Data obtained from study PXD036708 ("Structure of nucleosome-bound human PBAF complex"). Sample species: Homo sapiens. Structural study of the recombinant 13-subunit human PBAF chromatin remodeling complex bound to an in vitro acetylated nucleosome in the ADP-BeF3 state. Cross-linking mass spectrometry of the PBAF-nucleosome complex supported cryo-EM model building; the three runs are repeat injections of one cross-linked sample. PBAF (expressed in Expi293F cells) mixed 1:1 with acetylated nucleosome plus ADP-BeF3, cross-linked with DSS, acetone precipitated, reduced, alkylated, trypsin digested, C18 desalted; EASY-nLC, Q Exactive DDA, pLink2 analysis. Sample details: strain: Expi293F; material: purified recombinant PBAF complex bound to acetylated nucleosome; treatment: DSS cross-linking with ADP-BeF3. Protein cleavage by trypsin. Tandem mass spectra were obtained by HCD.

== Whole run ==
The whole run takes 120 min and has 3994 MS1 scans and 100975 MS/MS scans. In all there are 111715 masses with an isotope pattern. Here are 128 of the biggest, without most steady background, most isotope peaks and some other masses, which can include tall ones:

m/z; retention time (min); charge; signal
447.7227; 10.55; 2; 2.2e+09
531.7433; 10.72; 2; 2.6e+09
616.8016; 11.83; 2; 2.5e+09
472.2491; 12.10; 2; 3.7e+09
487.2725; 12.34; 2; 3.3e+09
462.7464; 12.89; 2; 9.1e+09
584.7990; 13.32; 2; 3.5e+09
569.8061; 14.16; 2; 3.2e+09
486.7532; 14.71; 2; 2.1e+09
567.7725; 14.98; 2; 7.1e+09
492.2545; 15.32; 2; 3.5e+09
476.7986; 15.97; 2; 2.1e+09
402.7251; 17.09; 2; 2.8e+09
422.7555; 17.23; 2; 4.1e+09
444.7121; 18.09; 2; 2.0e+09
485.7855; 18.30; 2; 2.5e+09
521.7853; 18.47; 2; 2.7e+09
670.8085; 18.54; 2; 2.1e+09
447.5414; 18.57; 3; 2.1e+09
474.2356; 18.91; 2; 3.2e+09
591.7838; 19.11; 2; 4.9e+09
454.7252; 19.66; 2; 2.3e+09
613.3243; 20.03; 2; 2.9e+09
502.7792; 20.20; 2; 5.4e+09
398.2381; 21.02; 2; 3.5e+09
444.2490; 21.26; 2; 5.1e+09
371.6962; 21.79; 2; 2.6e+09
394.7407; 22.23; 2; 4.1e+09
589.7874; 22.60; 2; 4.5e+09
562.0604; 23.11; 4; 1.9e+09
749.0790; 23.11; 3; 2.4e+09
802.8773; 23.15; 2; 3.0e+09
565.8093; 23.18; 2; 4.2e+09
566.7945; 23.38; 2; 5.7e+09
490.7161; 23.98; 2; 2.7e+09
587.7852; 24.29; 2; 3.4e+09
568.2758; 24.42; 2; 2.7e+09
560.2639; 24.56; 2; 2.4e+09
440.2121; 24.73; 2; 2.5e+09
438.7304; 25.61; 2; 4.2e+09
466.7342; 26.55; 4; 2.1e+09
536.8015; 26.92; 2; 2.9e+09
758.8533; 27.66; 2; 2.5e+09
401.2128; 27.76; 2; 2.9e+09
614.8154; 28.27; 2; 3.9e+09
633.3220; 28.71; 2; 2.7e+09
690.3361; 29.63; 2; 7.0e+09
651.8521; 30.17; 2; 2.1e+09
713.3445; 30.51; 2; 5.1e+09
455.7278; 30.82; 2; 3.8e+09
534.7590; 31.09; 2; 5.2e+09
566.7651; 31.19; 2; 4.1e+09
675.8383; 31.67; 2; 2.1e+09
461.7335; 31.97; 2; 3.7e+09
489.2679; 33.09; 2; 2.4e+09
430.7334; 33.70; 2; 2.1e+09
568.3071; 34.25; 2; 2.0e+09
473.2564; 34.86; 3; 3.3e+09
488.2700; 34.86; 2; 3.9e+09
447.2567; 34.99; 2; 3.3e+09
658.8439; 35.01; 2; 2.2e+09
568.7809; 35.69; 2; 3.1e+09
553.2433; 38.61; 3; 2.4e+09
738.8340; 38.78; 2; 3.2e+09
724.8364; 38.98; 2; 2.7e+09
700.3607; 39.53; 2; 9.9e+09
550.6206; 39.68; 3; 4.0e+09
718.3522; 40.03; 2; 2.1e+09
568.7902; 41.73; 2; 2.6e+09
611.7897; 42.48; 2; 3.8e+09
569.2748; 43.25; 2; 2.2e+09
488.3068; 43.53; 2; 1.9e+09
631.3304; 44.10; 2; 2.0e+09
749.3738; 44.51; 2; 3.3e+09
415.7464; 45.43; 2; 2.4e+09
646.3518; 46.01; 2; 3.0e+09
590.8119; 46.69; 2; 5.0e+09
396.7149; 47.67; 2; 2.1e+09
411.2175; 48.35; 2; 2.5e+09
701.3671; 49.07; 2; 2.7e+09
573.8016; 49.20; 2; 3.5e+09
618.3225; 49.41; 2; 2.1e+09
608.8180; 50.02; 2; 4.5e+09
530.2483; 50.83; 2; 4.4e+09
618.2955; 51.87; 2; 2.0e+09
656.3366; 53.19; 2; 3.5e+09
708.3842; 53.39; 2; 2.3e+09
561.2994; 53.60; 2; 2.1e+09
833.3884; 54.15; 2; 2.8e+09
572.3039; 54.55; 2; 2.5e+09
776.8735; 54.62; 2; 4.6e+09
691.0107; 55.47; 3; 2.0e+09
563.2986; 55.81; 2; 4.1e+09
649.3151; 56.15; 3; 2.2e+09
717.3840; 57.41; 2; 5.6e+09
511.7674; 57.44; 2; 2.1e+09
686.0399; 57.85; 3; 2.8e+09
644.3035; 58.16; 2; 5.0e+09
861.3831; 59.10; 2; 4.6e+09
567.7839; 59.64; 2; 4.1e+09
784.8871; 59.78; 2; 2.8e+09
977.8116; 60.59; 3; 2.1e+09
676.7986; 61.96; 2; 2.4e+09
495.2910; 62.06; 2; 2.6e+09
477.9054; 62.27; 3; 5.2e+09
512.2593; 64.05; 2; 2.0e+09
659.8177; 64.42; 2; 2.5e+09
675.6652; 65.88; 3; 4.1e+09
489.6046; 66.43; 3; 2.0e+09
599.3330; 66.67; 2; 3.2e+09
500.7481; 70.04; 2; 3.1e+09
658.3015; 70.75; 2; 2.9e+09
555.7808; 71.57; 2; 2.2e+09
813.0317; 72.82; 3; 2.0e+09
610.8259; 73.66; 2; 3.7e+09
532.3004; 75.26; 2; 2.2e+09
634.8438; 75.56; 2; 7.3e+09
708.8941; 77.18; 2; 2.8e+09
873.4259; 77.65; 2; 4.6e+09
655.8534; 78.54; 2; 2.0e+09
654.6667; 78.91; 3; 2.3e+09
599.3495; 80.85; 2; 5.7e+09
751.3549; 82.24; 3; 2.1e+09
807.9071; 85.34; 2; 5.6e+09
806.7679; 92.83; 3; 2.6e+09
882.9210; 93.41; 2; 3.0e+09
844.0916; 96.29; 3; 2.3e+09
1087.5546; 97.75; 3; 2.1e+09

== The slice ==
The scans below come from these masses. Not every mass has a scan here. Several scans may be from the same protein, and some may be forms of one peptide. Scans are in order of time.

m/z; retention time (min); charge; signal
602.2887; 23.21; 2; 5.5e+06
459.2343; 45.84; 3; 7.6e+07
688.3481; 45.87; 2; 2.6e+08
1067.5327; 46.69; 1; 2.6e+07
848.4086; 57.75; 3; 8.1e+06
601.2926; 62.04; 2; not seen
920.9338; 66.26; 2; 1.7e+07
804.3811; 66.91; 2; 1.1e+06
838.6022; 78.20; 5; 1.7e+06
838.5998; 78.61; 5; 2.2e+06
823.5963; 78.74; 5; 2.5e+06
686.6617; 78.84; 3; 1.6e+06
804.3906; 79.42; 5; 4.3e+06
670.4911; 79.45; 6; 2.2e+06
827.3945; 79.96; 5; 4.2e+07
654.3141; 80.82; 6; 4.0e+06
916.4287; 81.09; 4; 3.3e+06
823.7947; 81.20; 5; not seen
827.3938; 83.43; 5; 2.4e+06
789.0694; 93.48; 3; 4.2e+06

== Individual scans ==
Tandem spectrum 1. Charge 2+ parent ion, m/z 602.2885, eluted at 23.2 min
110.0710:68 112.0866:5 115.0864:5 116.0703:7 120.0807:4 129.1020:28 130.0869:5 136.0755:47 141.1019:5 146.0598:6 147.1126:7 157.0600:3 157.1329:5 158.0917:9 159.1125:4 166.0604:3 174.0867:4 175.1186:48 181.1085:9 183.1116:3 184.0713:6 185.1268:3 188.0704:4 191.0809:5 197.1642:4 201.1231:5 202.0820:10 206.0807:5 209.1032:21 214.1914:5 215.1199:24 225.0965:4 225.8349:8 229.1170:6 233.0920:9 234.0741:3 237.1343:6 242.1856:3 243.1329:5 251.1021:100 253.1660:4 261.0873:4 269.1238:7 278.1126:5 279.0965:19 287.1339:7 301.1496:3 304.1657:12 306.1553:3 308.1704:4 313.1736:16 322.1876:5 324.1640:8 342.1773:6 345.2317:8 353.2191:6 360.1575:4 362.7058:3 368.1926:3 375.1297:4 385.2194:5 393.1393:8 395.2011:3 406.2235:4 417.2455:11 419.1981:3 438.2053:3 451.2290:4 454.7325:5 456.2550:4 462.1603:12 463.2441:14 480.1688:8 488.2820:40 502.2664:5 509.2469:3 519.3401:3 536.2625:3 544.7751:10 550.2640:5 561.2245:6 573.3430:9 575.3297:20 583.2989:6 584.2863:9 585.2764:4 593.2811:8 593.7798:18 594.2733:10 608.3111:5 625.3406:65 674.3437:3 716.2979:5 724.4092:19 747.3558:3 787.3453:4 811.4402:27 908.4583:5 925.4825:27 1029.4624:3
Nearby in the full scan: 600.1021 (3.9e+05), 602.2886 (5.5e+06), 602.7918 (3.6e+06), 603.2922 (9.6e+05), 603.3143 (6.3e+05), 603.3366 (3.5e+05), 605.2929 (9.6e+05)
Annotated peaks: 175.1186 y1, 417.2455 y3, 488.2820 y4, 625.3406 y5, 313.1736 y5(2+), 724.4092 y6, 362.7058 y6(2+), 811.4402 y7, 406.2235 y7(2+), 925.4825 y8, 463.2441 y8(2+), 544.7751 y9(2+), 279.0965 b2, 393.1393 b3, 480.1688 b4, 716.2979 b6, 1029.4624 b9, 158.0917 y1-17, 287.1339 y2-17, 608.3111 y5-17, 908.4583 y8-17, 454.7325 y8-17(2+), 536.2625 y9-17(2+), 261.0873 b2-18, 375.1297 b3-18, 462.1603 b4-18, 561.2245 b5-18, 251.1021 a2, 593.2811 prec-18(2+), 593.7798 prec-17(2+), 157.1329 internal AI-28, 174.0867 internal NS-28, 181.1085 internal HA-28, 184.0713 internal NS-18, 185.1268 internal AI, 202.0820 internal NS, 209.1032 internal HA, 237.1343 internal VH, 243.1329 internal IE, 278.1126 internal YN, 301.1496 internal NSV, 306.1553 internal SVH-18, 308.1704 internal VHA, 322.1876 internal HAI, 324.1640 internal SVH, 395.2011 internal SVHA, 438.2053 internal NSVH, 451.2290 internal HAIE, 110.0710 immonium H, 112.0866 immonium R-17, 136.0755 immonium Y
Suggested sequence: DYNSVHAIER, probability 99%
From: SWI/SNF complex subunit SMARCC2 (SMARCC2, Q8TAQ2)

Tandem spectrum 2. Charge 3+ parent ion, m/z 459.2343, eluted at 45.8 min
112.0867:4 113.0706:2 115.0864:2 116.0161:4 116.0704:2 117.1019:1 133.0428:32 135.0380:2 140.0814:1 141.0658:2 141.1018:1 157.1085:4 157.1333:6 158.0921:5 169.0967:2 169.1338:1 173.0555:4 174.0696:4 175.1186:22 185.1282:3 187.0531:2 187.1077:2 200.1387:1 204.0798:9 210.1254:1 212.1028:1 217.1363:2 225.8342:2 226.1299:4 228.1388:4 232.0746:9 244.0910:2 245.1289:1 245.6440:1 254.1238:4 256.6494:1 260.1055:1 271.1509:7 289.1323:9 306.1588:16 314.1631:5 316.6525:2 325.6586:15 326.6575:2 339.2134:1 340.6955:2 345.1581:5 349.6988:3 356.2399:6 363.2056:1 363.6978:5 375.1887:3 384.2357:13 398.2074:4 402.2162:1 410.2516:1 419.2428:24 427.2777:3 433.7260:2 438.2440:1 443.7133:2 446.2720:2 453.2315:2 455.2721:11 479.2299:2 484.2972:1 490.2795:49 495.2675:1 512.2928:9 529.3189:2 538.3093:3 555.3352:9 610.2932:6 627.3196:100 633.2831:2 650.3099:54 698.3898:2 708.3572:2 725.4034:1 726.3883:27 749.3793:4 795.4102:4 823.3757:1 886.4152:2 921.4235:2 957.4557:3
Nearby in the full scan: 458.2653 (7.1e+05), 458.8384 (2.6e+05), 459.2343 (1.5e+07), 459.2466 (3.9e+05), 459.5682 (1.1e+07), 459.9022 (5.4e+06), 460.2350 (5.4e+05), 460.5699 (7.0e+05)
Annotated peaks: 175.1186 y1, 306.1588 y2, 419.2428 y3, 210.1254 y3(2+), 490.2795 y4, 245.6440 y4(2+), 650.3099 y5, 325.6586 y5(2+), 749.3793 y6, 375.1887 y6(2+), 921.4235 y8, 610.2932 y11(2+), 271.1509 b2, 384.2357 b3, 455.2721 b4, 228.1388 b4(2+), 512.2928 b5, 256.6494 b5(2+), 627.3196 b6, 314.1631 b6(2+), 726.3883 b7, 363.6978 b7(2+), 886.4152 b8, 443.7133 b8(2+), 957.4557 b9, 479.2299 b9(2+), 157.1085 y1-18, 158.0921 y1-17, 289.1323 y2-17, 402.2162 y3-17, 633.2831 y5-17, 254.1238 b2-17, 438.2440 b4-17, 495.2675 b5-17, 356.2399 a3, 427.2777 a4, 484.2972 a5, 698.3898 a7, 453.2315 prec-18(3+), 157.1333 internal LA-28, 173.0555 internal GD, 185.1282 internal LA, 204.0798 internal C[Carbamidomethyl]A-28, 217.1363 internal IM-28, 232.0746 internal C[Carbamidomethyl]A, 244.0910 internal AGD, 245.1289 internal IM, 260.1055 internal VC[Carbamidomethyl], 345.1581 internal C[Carbamidomethyl]AI, 112.0867 immonium R-17, 133.0428 immonium C(cam)
Suggested sequence: RNLAGDVC[Carbamidomethyl]AIMR, probability 99%
From: SWI/SNF complex subunit SMARCC2 (SMARCC2, Q8TAQ2)

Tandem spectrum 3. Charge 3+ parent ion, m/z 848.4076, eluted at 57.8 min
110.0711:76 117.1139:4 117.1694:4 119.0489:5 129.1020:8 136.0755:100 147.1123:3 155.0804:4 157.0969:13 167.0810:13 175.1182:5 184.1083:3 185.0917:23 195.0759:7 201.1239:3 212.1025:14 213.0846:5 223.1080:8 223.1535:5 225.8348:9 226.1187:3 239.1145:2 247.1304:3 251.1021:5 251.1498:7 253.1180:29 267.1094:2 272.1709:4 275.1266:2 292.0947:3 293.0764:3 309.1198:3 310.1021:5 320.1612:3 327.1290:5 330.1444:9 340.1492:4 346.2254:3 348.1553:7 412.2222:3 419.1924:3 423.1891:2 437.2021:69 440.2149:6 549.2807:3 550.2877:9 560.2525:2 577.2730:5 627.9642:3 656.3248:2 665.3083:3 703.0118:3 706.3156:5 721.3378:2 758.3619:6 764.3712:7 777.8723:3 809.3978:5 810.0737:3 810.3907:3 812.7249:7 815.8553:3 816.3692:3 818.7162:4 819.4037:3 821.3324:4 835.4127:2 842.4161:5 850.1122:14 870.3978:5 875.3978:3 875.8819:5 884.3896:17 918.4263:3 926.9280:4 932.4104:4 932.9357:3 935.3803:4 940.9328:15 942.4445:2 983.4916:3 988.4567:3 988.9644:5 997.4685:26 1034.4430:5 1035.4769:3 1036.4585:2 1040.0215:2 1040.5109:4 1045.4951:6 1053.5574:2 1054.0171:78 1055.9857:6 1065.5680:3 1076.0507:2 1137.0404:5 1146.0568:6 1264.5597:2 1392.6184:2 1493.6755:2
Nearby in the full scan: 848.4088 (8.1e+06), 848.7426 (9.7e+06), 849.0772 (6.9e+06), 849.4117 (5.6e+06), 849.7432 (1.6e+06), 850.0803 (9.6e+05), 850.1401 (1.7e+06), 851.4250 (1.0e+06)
Annotated peaks: 253.1180 y2, 340.1492 y3, 437.2021 y4, 550.2877 y5, 810.3907 y21(3+), 212.1025 b2, 327.1290 b3, 440.2149 b4, 577.2730 b5, 706.3156 b6, 821.3324 b7, 935.3803 b8, 1034.4430 b9, 1264.5597 b11, 1392.6184 b12, 1493.6755 b13, 815.8553 b14(2+), 884.3896 b15(2+), 940.9328 b16(2+), 997.4685 b17(2+), 1054.0171 b18(2+), 1146.0568 b20(2+), 419.1924 y4-18, 195.0759 b2-17, 309.1198 b3-18, 310.1021 b3-17, 423.1891 b4-17, 560.2525 b5-17, 875.3978 b15-18(2+), 875.8819 b15-17(2+), 932.4104 b16-17(2+), 988.4567 b17-18(2+), 988.9644 b17-17(2+), 1045.4951 b18-17(2+), 1137.0404 b20-18(2+), 184.1083 a2, 412.2222 a4, 549.2807 a5, 842.4161 prec-18(3+), 157.0969 internal PS-28, 167.0810 internal PS-18, 185.0917 internal PS, 201.1239 internal VT, 223.1080 internal SY-28, 223.1535 internal LH-28, 239.1145 internal TH, 247.1304 internal HH-28, 251.1021 internal SY, 251.1498 internal LH, 267.1094 internal HE, 275.1266 internal HH, 330.1444 internal PSY-18, 348.1553 internal PSY, 110.0711 immonium H, 136.0755 immonium Y
Suggested sequence: NPDLHEDNVTEQTHHIIIPSYA, probability 99%
From: SWI/SNF complex subunit SMARCC2 (SMARCC2, Q8TAQ2)

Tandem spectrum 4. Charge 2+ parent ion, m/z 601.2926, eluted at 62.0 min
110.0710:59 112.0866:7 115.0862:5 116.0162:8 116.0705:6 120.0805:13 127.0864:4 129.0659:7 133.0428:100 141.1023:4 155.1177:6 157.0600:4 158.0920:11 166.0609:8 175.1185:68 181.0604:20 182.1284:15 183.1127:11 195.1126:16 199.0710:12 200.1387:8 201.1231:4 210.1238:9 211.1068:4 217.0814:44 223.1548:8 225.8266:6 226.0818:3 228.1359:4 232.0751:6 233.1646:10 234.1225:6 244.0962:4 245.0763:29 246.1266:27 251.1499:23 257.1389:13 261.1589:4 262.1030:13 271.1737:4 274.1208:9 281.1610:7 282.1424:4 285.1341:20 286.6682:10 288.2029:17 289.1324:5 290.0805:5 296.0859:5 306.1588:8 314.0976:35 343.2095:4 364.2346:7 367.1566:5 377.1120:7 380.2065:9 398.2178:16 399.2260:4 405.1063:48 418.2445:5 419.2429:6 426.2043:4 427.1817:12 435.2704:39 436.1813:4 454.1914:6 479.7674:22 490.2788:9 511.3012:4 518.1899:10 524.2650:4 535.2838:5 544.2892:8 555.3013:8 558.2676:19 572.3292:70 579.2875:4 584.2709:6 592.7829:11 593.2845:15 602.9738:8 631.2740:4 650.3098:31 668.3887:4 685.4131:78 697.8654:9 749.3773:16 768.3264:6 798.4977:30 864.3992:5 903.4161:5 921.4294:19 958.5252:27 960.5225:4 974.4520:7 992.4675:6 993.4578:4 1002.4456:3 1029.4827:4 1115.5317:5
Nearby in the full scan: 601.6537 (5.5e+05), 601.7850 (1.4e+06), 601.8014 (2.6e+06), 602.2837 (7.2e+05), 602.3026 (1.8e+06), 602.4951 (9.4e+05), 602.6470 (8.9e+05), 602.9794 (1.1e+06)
Annotated peaks: none
Suggested sequence: unknown

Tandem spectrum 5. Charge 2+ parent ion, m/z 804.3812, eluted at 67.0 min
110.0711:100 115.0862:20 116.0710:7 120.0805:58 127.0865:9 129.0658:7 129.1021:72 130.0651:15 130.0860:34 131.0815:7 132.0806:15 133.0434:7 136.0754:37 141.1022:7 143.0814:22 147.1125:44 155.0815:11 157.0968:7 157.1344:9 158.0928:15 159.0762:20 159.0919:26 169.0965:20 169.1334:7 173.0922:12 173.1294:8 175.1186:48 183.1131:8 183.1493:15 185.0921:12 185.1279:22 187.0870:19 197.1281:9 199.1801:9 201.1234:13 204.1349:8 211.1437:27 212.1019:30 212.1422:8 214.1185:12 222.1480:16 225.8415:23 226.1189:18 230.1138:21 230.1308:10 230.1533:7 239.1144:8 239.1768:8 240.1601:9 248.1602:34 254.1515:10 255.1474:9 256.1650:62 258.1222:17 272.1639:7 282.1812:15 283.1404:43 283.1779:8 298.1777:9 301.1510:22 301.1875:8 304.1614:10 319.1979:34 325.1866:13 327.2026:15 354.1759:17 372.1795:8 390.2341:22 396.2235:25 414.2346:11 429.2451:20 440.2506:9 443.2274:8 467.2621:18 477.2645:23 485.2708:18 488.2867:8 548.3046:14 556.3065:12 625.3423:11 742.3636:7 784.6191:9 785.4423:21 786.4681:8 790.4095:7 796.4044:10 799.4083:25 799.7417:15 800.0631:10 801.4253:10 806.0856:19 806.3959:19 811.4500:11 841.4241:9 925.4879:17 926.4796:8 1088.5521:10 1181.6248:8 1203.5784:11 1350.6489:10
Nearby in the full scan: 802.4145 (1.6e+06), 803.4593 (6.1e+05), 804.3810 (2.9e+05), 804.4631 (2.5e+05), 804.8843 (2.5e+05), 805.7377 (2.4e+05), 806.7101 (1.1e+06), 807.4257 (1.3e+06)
Relative to scan 1, this peptide measures about 404.19 Da heavier. The peaks in common include scan 1's y1, y4, y5, y7 and y8.
Annotated peaks: 175.1186 y1, 304.1614 y2, 488.2867 y4, 625.3423 y5, 811.4500 y7, 925.4879 y8, 1088.5521 y9, 1203.5784 y10, 1350.6489 y11, 258.1222 b2, 158.0928 y1-17, 230.1308 a2, 283.1404 internal NSV-18, 301.1510 internal NSV, 110.0711 immonium H, 120.0805 immonium F, 136.0754 immonium Y, 159.0919 immonium W
Suggested sequence: AWFDYNSVHAIER, probability 95%
From: SWI/SNF complex subunit SMARCC2 (SMARCC2, Q8TAQ2)

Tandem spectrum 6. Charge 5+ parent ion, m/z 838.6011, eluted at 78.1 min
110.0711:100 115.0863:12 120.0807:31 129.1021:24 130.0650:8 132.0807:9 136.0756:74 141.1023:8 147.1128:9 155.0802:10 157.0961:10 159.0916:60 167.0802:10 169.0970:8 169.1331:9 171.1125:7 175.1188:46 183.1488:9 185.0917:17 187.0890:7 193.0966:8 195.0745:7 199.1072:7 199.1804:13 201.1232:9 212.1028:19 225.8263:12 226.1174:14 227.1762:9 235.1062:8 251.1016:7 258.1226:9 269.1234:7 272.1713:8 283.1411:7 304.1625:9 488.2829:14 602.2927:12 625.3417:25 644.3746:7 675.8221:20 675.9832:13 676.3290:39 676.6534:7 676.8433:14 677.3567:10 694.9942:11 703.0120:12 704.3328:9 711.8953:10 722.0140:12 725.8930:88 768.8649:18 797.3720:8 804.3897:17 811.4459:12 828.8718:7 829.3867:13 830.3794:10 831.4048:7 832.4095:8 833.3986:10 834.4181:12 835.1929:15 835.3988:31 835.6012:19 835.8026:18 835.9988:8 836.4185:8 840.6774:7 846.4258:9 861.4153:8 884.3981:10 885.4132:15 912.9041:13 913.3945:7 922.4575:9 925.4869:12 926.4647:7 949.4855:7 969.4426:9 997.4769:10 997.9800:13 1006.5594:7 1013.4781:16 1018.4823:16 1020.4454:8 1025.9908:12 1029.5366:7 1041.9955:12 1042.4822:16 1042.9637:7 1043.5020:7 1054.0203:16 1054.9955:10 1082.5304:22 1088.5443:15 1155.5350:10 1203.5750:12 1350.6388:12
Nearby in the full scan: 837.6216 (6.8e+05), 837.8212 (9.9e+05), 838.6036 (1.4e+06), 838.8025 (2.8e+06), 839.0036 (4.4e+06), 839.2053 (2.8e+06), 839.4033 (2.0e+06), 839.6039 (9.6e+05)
Annotated peaks: none
Suggested sequence: none found

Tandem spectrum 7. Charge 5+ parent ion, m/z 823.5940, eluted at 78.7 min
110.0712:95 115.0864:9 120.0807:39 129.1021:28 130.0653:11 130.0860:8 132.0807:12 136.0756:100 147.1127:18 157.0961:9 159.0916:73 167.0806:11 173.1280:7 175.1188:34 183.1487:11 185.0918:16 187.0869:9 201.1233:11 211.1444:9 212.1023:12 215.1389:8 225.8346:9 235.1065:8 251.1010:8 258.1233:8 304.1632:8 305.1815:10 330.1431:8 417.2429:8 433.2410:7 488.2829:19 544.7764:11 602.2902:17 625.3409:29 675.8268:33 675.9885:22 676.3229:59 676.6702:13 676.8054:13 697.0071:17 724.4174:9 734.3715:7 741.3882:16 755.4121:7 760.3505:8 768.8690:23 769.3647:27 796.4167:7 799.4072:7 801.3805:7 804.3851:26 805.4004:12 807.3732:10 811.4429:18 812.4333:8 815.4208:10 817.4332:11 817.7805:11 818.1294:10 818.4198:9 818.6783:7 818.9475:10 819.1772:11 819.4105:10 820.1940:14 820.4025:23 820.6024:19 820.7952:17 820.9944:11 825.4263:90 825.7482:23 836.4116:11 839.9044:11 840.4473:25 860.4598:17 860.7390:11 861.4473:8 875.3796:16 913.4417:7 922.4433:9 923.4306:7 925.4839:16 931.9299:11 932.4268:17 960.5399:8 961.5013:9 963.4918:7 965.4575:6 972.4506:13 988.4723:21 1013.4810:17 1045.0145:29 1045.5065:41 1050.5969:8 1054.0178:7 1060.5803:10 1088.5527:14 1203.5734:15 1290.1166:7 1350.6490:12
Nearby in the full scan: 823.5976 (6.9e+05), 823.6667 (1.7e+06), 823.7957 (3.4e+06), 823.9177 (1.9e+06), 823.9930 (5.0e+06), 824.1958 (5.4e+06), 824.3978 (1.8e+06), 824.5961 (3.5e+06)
Annotated peaks: 175.1188 y1, 304.1632 y2, 417.2429 y3, 488.2829 y4, 625.3409 y5, 724.4174 y6, 811.4429 y7, 925.4839 y8, 1088.5527 y9, 544.7764 y9(2+), 1203.5734 y10, 602.2902 y10(2+), 1350.6490 y11, 675.8268 y11(2+), 768.8690 y12(2+), 804.3851 y13(2+), 839.9044 y14(2+), 1013.4810 y17(2+), 675.9885 y17(3+), 212.1023 b2, 875.3796 b15(2+), 931.9299 b16(2+), 988.4723 b17(2+), 1045.0145 b18(2+), 697.0071 b18(3+), 836.4116 b22(3+), 760.3505 y12-17(2+), 820.1940 prec-17(5+), 157.0961 internal PS-28, 167.0806 internal PS-18, 173.1280 internal VT-28, 183.1487 internal IP-28, 185.0918 internal PS, 201.1233 internal VT, 211.1444 internal IP, 235.1065 internal YA, 251.1010 internal SY, 258.1233 internal AW, 110.0712 immonium H, 120.0807 immonium F, 136.0756 immonium Y, 159.0916 immonium W, 769.3647 y12(2+)+i, 932.4268 b16(2+)+i
Suggested sequence: NPD[Dehydrated]LHEDNVTEQTHHIIIPSYAAWFDYNSVHAIER, probability 15% / NPDLHED[Dehydrated]NVTEQTHHIIIPSYAAWFDYNSVHAIER, probability 15% / NPDLHEDNVT[Dehydrated]EQTHHIIIPSYAAWFDYNSVHAIER, probability 15% / NPDLHEDNVTEQT[Dehydrated]HHIIIPSYAAWFDYNSVHAIER, probability 15%
Same sequence; the site is what is uncertain.
From: SWI/SNF complex subunit SMARCC2 (SMARCC2, Q8TAQ2), if the peptide is right

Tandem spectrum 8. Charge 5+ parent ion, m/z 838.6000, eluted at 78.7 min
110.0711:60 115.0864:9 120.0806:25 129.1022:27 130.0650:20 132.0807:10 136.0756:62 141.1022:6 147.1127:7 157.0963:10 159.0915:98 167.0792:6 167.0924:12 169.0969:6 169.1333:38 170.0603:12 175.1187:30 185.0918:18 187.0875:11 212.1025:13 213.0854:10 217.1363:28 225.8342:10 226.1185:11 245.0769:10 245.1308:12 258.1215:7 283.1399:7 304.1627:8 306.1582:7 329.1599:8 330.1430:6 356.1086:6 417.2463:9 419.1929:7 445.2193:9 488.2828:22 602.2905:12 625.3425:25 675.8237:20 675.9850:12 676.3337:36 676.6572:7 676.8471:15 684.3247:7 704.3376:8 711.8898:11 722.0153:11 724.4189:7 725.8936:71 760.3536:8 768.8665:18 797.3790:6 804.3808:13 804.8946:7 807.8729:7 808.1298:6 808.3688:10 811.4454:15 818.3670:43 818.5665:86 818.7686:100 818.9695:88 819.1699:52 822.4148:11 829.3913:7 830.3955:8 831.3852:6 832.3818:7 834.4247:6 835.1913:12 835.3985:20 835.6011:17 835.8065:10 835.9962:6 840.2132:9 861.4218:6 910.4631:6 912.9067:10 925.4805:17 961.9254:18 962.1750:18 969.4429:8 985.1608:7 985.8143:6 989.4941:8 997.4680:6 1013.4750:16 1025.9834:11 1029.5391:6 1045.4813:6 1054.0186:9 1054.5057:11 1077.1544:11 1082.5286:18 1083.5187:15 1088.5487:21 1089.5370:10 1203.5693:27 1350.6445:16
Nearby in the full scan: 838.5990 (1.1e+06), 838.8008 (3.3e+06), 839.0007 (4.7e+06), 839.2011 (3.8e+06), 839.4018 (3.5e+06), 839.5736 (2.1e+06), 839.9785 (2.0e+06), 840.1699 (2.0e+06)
Annotated peaks: 175.1187 y1, 304.1627 y2, 417.2463 y3, 488.2828 y4, 625.3425 y5, 724.4189 y6, 811.4454 y7, 925.4805 y8, 1088.5487 y9, 1203.5693 y10, 602.2905 y10(2+), 1350.6445 y11, 675.8237 y11(2+), 768.8665 y12(2+), 804.3808 y13(2+), 1013.4750 y17(2+), 675.9850 y17(3+), 212.1025 b2, 912.9067 b15(2+), 969.4429 b16(2+), 1025.9834 b17(2+), 684.3247 b17(3+), 1082.5286 b18(2+), 722.0153 b18(3+), 861.4218 b22(3+), 760.3536 y12-17(2+), 831.3852 y14-17(2+), 835.1913 prec-17(5+), 329.1599 internal AAW, 419.1929 internal PSYA, 110.0711 immonium H, 120.0806 immonium F, 136.0756 immonium Y, 159.0915 immonium W, 835.3985 prec-17(5+)+i, 835.6011 prec-17(5+)+2i, 835.8065 prec-17(5+)+3i
Suggested sequence: NPDLH[Carbamidomethyl]EDNVTEQTHHIIIPSYAAWFDYNSVHAIER, probability 20% / NPDLHEDNVTEQTH[Carbamidomethyl]HIIIPSYAAWFDYNSVHAIER, probability 15% / NPDLHEDNVTEQTHH[Carbamidomethyl]IIIPSYAAWFDYNSVHAIER, probability 15% / NPDLHE[Carbamidomethyl]DNVTEQTHHIIIPSYAAWFDYNSVHAIER, probability 5%
Same sequence; the site is what is uncertain.
From: SWI/SNF complex subunit SMARCC2 (SMARCC2, Q8TAQ2), if the peptide is right

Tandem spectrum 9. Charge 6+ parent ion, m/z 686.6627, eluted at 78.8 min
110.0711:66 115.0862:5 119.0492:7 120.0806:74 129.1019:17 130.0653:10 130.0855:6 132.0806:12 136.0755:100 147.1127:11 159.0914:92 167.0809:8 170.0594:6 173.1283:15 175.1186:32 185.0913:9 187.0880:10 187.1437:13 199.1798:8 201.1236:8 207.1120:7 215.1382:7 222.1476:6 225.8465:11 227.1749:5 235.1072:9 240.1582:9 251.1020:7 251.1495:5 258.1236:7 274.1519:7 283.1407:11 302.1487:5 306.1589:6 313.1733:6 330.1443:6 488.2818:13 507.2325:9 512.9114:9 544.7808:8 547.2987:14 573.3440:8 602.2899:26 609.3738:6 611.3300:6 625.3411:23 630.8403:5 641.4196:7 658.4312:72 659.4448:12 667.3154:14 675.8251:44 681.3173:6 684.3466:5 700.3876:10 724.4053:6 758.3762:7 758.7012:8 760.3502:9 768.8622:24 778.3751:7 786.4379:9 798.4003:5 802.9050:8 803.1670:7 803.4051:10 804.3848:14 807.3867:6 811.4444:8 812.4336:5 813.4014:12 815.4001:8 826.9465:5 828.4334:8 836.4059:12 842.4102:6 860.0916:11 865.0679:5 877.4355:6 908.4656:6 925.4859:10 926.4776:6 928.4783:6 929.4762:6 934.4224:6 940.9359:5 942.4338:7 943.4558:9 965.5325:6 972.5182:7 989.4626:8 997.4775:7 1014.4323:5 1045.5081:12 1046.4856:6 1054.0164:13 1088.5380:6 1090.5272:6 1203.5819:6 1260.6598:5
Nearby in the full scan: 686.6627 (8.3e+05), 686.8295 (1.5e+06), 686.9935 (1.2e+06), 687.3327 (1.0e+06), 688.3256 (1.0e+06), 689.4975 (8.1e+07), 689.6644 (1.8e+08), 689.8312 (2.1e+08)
Annotated peaks: none
Suggested sequence: not identified

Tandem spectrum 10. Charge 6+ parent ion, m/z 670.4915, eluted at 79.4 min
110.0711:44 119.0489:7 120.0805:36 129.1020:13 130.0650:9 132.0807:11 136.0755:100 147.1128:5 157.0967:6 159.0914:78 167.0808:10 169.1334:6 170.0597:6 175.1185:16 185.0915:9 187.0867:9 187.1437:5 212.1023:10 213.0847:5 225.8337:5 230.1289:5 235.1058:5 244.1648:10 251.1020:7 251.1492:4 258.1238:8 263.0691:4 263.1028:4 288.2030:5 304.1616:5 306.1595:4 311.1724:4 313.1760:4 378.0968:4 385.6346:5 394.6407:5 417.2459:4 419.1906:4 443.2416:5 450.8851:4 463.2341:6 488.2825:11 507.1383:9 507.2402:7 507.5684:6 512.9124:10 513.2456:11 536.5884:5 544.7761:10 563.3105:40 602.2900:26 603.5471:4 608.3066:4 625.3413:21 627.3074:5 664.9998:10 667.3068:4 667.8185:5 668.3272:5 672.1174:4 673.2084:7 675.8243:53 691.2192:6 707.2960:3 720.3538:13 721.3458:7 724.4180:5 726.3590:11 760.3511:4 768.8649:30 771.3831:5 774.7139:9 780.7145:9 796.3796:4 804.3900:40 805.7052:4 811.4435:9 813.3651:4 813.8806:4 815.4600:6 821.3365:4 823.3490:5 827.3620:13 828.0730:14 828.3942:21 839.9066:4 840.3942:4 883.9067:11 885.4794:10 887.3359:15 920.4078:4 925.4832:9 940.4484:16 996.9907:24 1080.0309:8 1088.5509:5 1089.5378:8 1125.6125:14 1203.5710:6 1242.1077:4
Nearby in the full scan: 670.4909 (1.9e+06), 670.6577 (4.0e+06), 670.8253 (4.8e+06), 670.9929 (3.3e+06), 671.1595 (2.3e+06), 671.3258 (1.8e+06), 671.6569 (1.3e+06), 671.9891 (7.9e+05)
Against scan 5, the neutral mass is about 2410.16 Da heavier. Shared peaks include scan 5's y1, y2, y4, y5, y7, y8, y9 and y10.
Annotated peaks: 175.1185 y1, 304.1616 y2, 417.2459 y3, 488.2825 y4, 625.3413 y5, 313.1760 y5(2+), 724.4180 y6, 811.4435 y7, 925.4832 y8, 1088.5509 y9, 544.7761 y9(2+), 1203.5710 y10, 602.2900 y10(2+), 675.8243 y11(2+), 450.8851 y11(3+), 768.8649 y12(2+), 512.9124 y12(3+), 804.3900 y13(2+), 536.5884 y13(3+), 839.9066 y14(2+), 213.0847 b2, 463.2341 b4, 707.2960 b6, 821.3365 b7, 920.4078 b8, 827.3620 b14(2+), 883.9067 b15(2+), 940.4484 b16(2+), 627.3074 b16(3+), 996.9907 b17(2+), 664.9998 b17(3+), 726.3590 b19(3+), 780.7145 b20(3+), 828.0730 b22(3+), 608.3066 y5-17, 667.3068 y11-17(2+), 760.3511 y12-17(2+), 1080.0309 b19-18(2+), 185.0915 a2, 230.1289 internal AW-28, 235.1058 internal YA, 251.1020 internal SY, 251.1492 internal LH, 258.1238 internal AW, 263.1028 internal FD, 419.1906 internal PSYA, 110.0711 immonium H, 120.0805 immonium F, 136.0755 immonium Y, 159.0914 immonium W, 513.2456 y12(3+)+i
Suggested sequence: PDLHEDNVTEQTHHIIIPSYAAWFDYNSVHAIER, probability 98%
From: SWI/SNF complex subunit SMARCC2 (SMARCC2, Q8TAQ2)

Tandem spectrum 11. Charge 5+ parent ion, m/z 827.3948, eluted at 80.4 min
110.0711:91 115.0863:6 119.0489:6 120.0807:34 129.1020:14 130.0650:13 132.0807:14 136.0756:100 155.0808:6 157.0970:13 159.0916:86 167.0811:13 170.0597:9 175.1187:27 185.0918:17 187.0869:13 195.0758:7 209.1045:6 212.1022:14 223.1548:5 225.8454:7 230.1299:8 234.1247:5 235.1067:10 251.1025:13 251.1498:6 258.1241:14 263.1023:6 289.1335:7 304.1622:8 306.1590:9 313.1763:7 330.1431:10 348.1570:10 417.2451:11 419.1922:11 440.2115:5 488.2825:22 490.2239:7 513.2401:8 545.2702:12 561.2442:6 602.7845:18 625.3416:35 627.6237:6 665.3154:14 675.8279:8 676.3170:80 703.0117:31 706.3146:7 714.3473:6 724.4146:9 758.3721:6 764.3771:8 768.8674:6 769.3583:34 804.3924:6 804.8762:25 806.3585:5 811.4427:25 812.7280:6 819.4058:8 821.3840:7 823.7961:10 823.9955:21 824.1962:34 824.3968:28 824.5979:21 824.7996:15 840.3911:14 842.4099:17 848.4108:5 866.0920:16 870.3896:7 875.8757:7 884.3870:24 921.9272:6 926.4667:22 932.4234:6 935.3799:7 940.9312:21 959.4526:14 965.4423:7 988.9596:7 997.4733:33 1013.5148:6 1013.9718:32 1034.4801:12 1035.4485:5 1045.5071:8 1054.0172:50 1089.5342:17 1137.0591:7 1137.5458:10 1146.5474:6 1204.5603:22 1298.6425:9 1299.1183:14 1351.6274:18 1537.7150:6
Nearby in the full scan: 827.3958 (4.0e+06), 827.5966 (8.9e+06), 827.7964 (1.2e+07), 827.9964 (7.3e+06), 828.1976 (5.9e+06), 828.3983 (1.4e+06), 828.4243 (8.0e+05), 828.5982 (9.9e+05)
Compared with scan 10, the neutral mass is about 115.03 Da heavier. Recurring here: that scan's y1, y2, y3, y4, y5, y5(2+), y6 and y7.
Annotated peaks: 175.1187 y1, 304.1622 y2, 417.2451 y3, 488.2825 y4, 625.3416 y5, 313.1763 y5(2+), 724.4146 y6, 811.4427 y7, 926.4667 y8, 1089.5342 y9, 545.2702 y9(2+), 1204.5603 y10, 602.7845 y10(2+), 1351.6274 y11, 676.3170 y11(2+), 1537.7150 y12, 769.3583 y12(2+), 513.2401 y12(3+), 804.8762 y13(2+), 840.3911 y14(2+), 921.9272 y15(2+), 965.4423 y16(2+), 1013.9718 y17(2+), 212.1022 b2, 440.2115 b4, 706.3146 b6, 935.3799 b8, 884.3870 b15(2+), 940.9312 b16(2+), 627.6237 b16(3+), 997.4733 b17(2+), 665.3154 b17(3+), 1054.0172 b18(2+), 703.0117 b18(3+), 764.3771 b20(3+), 842.4099 b22(3+), 866.0920 b23(3+), 195.0758 b2-17, 875.8757 b15-17(2+), 932.4234 b16-17(2+), 988.9596 b17-17(2+), 1045.5071 b18-17(2+), 1137.0591 b20-18(2+), 1137.5458 b20-17(2+), 823.7961 prec-18(5+), 823.9955 prec-17(5+), 157.0970 internal PS-28, 167.0811 internal PS-18, 185.0918 internal PS, 209.1045 internal HA, 223.1548 internal LH-28, 230.1299 internal AW-28, 235.1067 internal YA, 251.1025 internal SY, 251.1498 internal LH, 258.1241 internal AW, 263.1023 internal FD, 330.1431 internal PSY-18, 348.1570 internal PSY, 419.1922 internal PSYA, 110.0711 immonium H, 120.0807 immonium F, 136.0756 immonium Y, 159.0916 immonium W, 824.1962 prec-17(5+)+i, 824.3968 prec-17(5+)+2i, 824.5979 prec-17(5+)+3i
Suggested sequence: NPDLHEDNVTEQTHHIIIPSYAAWFDYN[Deamidated]SVHAIER, probability 99%
From: SWI/SNF complex subunit SMARCC2 (SMARCC2, Q8TAQ2)

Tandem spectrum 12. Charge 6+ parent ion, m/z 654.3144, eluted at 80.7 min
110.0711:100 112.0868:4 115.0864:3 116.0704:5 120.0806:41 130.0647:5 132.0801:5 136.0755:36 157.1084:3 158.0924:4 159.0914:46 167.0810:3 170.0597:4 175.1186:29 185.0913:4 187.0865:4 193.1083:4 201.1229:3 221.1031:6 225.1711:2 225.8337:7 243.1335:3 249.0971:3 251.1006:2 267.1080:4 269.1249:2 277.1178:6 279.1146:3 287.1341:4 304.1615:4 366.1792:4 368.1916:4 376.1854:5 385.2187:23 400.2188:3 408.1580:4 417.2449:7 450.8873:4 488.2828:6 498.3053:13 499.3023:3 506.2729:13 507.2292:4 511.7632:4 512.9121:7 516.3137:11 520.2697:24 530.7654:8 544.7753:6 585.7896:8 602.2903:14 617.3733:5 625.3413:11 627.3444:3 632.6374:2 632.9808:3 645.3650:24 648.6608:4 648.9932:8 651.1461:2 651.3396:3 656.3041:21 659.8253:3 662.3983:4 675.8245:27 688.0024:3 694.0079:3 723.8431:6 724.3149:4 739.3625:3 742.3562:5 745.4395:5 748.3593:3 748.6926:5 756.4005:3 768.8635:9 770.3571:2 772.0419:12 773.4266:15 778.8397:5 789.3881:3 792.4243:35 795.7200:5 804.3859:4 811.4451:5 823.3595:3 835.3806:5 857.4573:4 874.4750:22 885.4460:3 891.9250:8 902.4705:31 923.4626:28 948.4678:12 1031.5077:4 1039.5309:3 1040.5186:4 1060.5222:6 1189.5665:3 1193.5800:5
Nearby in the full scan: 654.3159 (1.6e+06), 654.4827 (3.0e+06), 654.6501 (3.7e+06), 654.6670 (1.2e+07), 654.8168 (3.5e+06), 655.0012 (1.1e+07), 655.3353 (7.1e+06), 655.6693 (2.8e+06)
Against scan 10, the neutral mass is about 97.06 Da lighter. The peaks in common include scan 10's y7, y9(2+), y10(2+), y11(2+), y11(3+), y12(2+), y12(3+) and y13(2+). Moved by the same mass, divided by the ion's charge: scan 10's b4 to 366.1792 (b3 here), b8 to 823.3595 (b7 here), b14(2+) to 778.8397 (b13(2+) here), b15(2+) to 835.3806 (b14(2+) here), b16(2+) to 891.9250 (b15(2+) here).
Annotated peaks: 175.1186 y1, 304.1615 y2, 417.2449 y3, 488.2828 y4, 625.3413 y5, 811.4451 y7, 544.7753 y9(2+), 602.2903 y10(2+), 675.8245 y11(2+), 450.8873 y11(3+), 768.8635 y12(2+), 512.9121 y12(3+), 804.3859 y13(2+), 366.1792 b3, 823.3595 b7, 778.8397 b13(2+), 835.3806 b14(2+), 891.9250 b15(2+), 948.4678 b16(2+), 1040.5186 b18(2+), 694.0079 b18(3+), 748.3593 b19(3+), 772.0419 b20(3+), 795.7200 b21(3+), 157.1084 y1-18, 158.0924 y1-17, 287.1341 y2-17, 400.2188 y3-17, 1031.5077 b18-18(2+), 201.1229 a2, 167.0810 internal PS-18, 185.0913 internal PS, 243.1335 internal IE, 249.0971 internal HE-18, 251.1006 internal SY, 267.1080 internal HE, 110.0711 immonium H, 112.0868 immonium R-17, 120.0806 immonium F, 136.0755 immonium Y, 159.0914 immonium W, 748.6926 b19(3+)+i
Suggested sequence: DLHEDNVTEQTHHIIIPSYAAWFDYNSVHAIER, probability 99%
From: SWI/SNF complex subunit SMARCC2 (SMARCC2, Q8TAQ2)

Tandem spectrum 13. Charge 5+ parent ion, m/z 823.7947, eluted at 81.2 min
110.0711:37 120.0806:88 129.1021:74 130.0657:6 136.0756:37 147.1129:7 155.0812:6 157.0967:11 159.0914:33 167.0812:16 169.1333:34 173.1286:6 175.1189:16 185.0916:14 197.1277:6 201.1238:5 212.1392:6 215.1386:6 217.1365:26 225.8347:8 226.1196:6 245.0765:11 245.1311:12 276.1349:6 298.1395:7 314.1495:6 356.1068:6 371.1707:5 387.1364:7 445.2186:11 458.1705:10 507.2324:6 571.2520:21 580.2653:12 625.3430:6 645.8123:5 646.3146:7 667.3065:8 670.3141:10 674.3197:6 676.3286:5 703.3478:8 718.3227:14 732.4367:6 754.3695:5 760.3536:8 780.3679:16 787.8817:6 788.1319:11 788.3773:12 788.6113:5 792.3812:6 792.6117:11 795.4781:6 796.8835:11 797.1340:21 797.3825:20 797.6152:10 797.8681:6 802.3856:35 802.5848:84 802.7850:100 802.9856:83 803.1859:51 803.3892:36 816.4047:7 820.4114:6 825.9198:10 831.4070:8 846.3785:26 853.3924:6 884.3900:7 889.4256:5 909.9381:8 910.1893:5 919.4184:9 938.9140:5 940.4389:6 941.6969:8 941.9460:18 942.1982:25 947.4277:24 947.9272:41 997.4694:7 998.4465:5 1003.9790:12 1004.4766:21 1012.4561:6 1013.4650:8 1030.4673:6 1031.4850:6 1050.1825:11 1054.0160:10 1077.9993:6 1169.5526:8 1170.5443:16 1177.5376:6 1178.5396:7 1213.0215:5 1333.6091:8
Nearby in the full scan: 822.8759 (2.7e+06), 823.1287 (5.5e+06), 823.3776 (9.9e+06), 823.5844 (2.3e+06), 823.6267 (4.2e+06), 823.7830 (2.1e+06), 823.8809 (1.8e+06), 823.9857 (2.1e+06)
Annotated peaks: none
Suggested sequence: no confident match

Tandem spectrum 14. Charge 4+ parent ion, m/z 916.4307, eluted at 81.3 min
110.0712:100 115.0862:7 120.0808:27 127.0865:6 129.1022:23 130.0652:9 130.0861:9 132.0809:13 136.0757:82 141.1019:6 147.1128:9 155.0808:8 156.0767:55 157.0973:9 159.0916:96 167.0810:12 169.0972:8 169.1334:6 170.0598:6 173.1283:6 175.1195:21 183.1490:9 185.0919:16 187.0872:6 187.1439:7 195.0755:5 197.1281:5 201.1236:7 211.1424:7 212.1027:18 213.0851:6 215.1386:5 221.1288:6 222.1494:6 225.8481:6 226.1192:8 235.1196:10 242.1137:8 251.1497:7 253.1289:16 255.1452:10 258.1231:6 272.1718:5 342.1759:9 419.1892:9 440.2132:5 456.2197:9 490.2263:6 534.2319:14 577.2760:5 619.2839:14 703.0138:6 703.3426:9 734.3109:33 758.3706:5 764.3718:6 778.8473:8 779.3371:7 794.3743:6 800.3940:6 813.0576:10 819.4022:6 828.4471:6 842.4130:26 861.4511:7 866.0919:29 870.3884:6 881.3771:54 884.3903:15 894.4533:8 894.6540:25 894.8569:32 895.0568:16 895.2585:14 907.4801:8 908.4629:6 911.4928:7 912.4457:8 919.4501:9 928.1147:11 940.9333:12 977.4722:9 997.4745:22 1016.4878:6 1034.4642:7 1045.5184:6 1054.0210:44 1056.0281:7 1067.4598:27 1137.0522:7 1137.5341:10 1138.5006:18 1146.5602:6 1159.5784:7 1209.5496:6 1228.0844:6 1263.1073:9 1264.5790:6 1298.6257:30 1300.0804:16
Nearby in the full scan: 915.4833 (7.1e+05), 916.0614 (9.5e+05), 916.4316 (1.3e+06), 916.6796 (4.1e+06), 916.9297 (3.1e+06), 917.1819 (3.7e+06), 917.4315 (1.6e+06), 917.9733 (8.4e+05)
Against scan 3, the neutral mass is about 1119.49 Da heavier. The peaks in common include that scan's b2, b4, b5, b9, b15(2+), b16(2+), b17(2+) and b18(2+).
Annotated peaks: 156.0767 y1, 255.1452 y2, 342.1759 y3, 456.2197 y4, 619.2839 y5, 734.3109 y6, 881.3771 y7, 1067.4598 y8, 534.2319 y8(2+), 1138.5006 y9, 1209.5496 y10, 778.8473 y13(2+), 800.3940 y20(3+), 212.1027 b2, 440.2132 b4, 577.2760 b5, 1034.4642 b9, 884.3903 b15(2+), 940.9333 b16(2+), 997.4745 b17(2+), 1054.0210 b18(2+), 703.0138 b18(3+), 764.3718 b20(3+), 1263.1073 b22(2+), 842.4130 b22(3+), 1298.6257 b23(2+), 866.0919 b23(3+), 928.1147 b24(3+), 195.0755 b2-17, 1045.5184 b18-17(2+), 1137.0522 b20-18(2+), 1137.5341 b20-17(2+), 157.0973 internal PS-28, 167.0810 internal PS-18, 173.1283 internal VT-28, 183.1490 internal IP-28, 185.0919 internal PS, 201.1236 internal VT, 211.1424 internal IP, 213.0851 internal PD, 251.1497 internal LH, 258.1231 internal AW, 110.0712 immonium H, 120.0808 immonium F, 136.0757 immonium Y, 159.0916 immonium W, 703.3426 b18(3+)+i
Suggested sequence: NPDLHEDNVTEQTHHIIIPSYAAWFDYNSVH, probability 99%
From: SWI/SNF complex subunit SMARCC2 (SMARCC2, Q8TAQ2)

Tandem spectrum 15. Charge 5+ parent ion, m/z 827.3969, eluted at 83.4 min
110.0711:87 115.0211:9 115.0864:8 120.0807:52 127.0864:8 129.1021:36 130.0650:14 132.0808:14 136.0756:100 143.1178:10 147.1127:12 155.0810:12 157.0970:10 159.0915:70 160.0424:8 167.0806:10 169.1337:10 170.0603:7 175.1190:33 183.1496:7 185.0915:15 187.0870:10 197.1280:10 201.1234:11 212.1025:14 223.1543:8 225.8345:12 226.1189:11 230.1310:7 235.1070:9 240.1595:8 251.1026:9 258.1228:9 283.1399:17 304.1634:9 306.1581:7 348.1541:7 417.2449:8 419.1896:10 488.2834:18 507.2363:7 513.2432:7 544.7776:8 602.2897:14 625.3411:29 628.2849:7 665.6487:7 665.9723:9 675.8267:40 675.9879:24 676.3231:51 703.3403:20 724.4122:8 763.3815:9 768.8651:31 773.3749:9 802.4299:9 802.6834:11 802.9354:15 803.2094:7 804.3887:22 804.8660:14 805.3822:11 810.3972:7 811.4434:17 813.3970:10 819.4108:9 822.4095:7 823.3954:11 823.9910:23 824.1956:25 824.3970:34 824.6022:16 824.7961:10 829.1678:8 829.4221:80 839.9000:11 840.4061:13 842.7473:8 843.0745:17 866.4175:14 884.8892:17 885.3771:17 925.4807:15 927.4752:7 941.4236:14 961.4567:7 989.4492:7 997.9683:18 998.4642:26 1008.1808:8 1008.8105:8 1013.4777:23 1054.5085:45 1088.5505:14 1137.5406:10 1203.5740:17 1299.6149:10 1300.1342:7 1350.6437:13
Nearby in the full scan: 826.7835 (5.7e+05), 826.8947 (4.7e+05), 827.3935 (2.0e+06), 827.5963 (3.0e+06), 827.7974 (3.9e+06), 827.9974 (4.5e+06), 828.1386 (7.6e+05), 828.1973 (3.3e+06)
Same precursor as scan 11, but 3 min later. A modification may sit on another residue here, which would move the fragments between the two sites. Recurring here: scan 11's b2, y1, y2, y3, y4, y5, y6 and y7.
Annotated peaks: 175.1190 y1, 304.1634 y2, 417.2449 y3, 488.2834 y4, 625.3411 y5, 724.4122 y6, 811.4434 y7, 925.4807 y8, 1088.5505 y9, 544.7776 y9(2+), 1203.5740 y10, 602.2897 y10(2+), 1350.6437 y11, 675.8267 y11(2+), 768.8651 y12(2+), 804.3887 y13(2+), 839.9000 y14(2+), 1013.4777 y17(2+), 675.9879 y17(3+), 212.1025 b2, 884.8892 b15(2+), 941.4236 b16(2+), 997.9683 b17(2+), 665.6487 b17(3+), 1054.5085 b18(2+), 703.3403 b18(3+), 842.7473 b22(3+), 866.4175 b23(3+), 989.4492 b17-17(2+), 1137.5406 b20-18(2+), 823.9910 prec-17(5+), 157.0970 internal PS-28, 167.0806 internal PS-18, 185.0915 internal PS, 201.1234 internal VT, 230.1310 internal AW-28, 235.1070 internal YA, 251.1026 internal SY, 258.1228 internal AW, 348.1541 internal PSY, 419.1896 internal PSYA, 110.0711 immonium H, 120.0807 immonium F, 136.0756 immonium Y, 159.0915 immonium W, 676.3231 y17(3+)+i, 824.1956 prec-17(5+)+i, 824.3970 prec-17(5+)+2i, 824.6022 prec-17(5+)+3i, 840.4061 y14(2+)+i, 843.0745 b22(3+)+i, 998.4642 b17(2+)+i
Suggested sequence: NPDLHEDN[Deamidated]VTEQTHHIIIPSYAAWFDYNSVHAIER, probability 55% / N[Deamidated]PDLHEDNVTEQTHHIIIPSYAAWFDYNSVHAIER, probability 10% / NPDLHEDNVTEQ[Deamidated]THHIIIPSYAAWFDYNSVHAIER, probability 10%
Same sequence; the site is what is uncertain.
From: SWI/SNF complex subunit SMARCC2 (SMARCC2, Q8TAQ2), if the peptide is right

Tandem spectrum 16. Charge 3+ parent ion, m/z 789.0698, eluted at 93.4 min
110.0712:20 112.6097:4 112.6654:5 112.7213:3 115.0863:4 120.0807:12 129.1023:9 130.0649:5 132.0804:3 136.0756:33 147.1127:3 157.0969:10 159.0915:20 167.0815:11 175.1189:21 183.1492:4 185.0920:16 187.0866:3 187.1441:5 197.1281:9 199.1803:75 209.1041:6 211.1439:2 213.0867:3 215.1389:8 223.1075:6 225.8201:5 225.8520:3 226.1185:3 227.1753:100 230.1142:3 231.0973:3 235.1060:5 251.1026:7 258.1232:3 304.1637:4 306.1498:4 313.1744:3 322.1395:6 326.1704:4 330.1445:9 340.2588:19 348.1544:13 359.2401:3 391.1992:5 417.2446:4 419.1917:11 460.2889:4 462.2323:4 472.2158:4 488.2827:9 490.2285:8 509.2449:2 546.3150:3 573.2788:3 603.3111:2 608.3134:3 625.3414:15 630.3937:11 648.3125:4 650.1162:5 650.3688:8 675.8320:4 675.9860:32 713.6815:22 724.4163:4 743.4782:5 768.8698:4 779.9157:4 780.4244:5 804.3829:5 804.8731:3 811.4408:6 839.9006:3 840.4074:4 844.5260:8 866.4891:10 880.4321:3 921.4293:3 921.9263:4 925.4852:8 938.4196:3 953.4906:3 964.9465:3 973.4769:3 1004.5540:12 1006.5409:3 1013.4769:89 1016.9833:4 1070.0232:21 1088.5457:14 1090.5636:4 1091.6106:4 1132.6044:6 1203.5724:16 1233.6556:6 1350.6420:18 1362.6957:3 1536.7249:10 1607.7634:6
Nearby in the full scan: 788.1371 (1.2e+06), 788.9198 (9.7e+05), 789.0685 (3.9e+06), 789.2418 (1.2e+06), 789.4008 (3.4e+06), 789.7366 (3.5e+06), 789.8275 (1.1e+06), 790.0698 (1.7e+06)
Relative to scan 5, this peptide measures about 757.44 Da heavier. Recurring here: that scan's y2, y4, y5, y7, y8, y9, y10 and y11.
Annotated peaks: 175.1189 y1, 304.1637 y2, 417.2446 y3, 488.2827 y4, 625.3414 y5, 313.1744 y5(2+), 724.4163 y6, 811.4408 y7, 925.4852 y8, 1088.5457 y9, 1203.5724 y10, 1350.6420 y11, 675.8320 y11(2+), 1536.7249 y12, 768.8698 y12(2+), 1607.7634 y13, 804.3829 y13(2+), 839.9006 y14(2+), 921.4293 y15(2+), 964.9465 y16(2+), 1013.4769 y17(2+), 675.9860 y17(3+), 1070.0232 y18(2+), 713.6815 y18(3+), 227.1753 b2, 340.2588 b3, 608.3134 y5-17, 199.1803 a2, 157.0969 internal PS-28, 167.0815 internal PS-18, 183.1492 internal IP-28, 185.0920 internal PS, 209.1041 internal HA, 211.1439 internal IP, 223.1075 internal SY-28, 235.1060 internal YA, 251.1026 internal SY, 258.1232 internal AW, 322.1395 internal SYA, 330.1445 internal PSY-18, 348.1544 internal PSY, 419.1917 internal PSYA, 490.2285 internal PSYAA, 110.0712 immonium H, 120.0807 immonium F, 136.0756 immonium Y, 159.0915 immonium W, 840.4074 y14(2+)+i, 921.9263 y15(2+)+i
Suggested sequence: IIIPSYAAWFDYNSVHAIER, probability 99%
From: SWI/SNF complex subunit SMARCC2 (SMARCC2, Q8TAQ2)

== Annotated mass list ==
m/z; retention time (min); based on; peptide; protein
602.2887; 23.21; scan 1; DYNSVHAIER; SMARCC2
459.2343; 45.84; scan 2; RNLAGDVC[Carbamidomethyl]AIMR; SMARCC2
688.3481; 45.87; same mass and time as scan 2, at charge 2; RNLAGDVC[Carbamidomethyl]AIMR; SMARCC2
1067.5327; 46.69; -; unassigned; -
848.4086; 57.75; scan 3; NPDLHEDNVTEQTHHIIIPSYA; SMARCC2
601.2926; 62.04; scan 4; unassigned; -
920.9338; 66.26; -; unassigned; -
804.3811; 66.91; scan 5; AWFDYNSVHAIER; SMARCC2
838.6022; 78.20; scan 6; unassigned; -
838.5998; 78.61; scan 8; NPDLH[Carbamidomethyl]EDNVTEQTHHIIIPSYAAWFDYNSVHAIER (only a guess); SMARCC2, if the peptide is right
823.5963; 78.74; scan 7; NPD[Dehydrated]LHEDNVTEQTHHIIIPSYAAWFDYNSVHAIER (only a guess); SMARCC2, if the peptide is right
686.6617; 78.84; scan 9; unassigned; -
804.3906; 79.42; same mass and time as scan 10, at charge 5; PDLHEDNVTEQTHHIIIPSYAAWFDYNSVHAIER; SMARCC2
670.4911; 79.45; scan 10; PDLHEDNVTEQTHHIIIPSYAAWFDYNSVHAIER; SMARCC2
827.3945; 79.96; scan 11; NPDLHEDNVTEQTHHIIIPSYAAWFDYN[Deamidated]SVHAIER; SMARCC2
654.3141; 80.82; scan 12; DLHEDNVTEQTHHIIIPSYAAWFDYNSVHAIER; SMARCC2
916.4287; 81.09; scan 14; NPDLHEDNVTEQTHHIIIPSYAAWFDYNSVH; SMARCC2
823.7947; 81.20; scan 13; unassigned; -
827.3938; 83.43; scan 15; NPDLHEDN[Deamidated]VTEQTHHIIIPSYAAWFDYNSVHAIER (uncertain); SMARCC2, if the peptide is right
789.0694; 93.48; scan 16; IIIPSYAAWFDYNSVHAIER; SMARCC2

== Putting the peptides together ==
- Scans 1, 2, 3, 5, 10, 11, 12, 14 and 16: 9 peptides of SWI/SNF complex subunit SMARCC2 (SMARCC2, Q8TAQ2). These scans cover residues 409-443 and 488-499 of its 1214 residues. Scans 7, 8 and 15 may belong here too.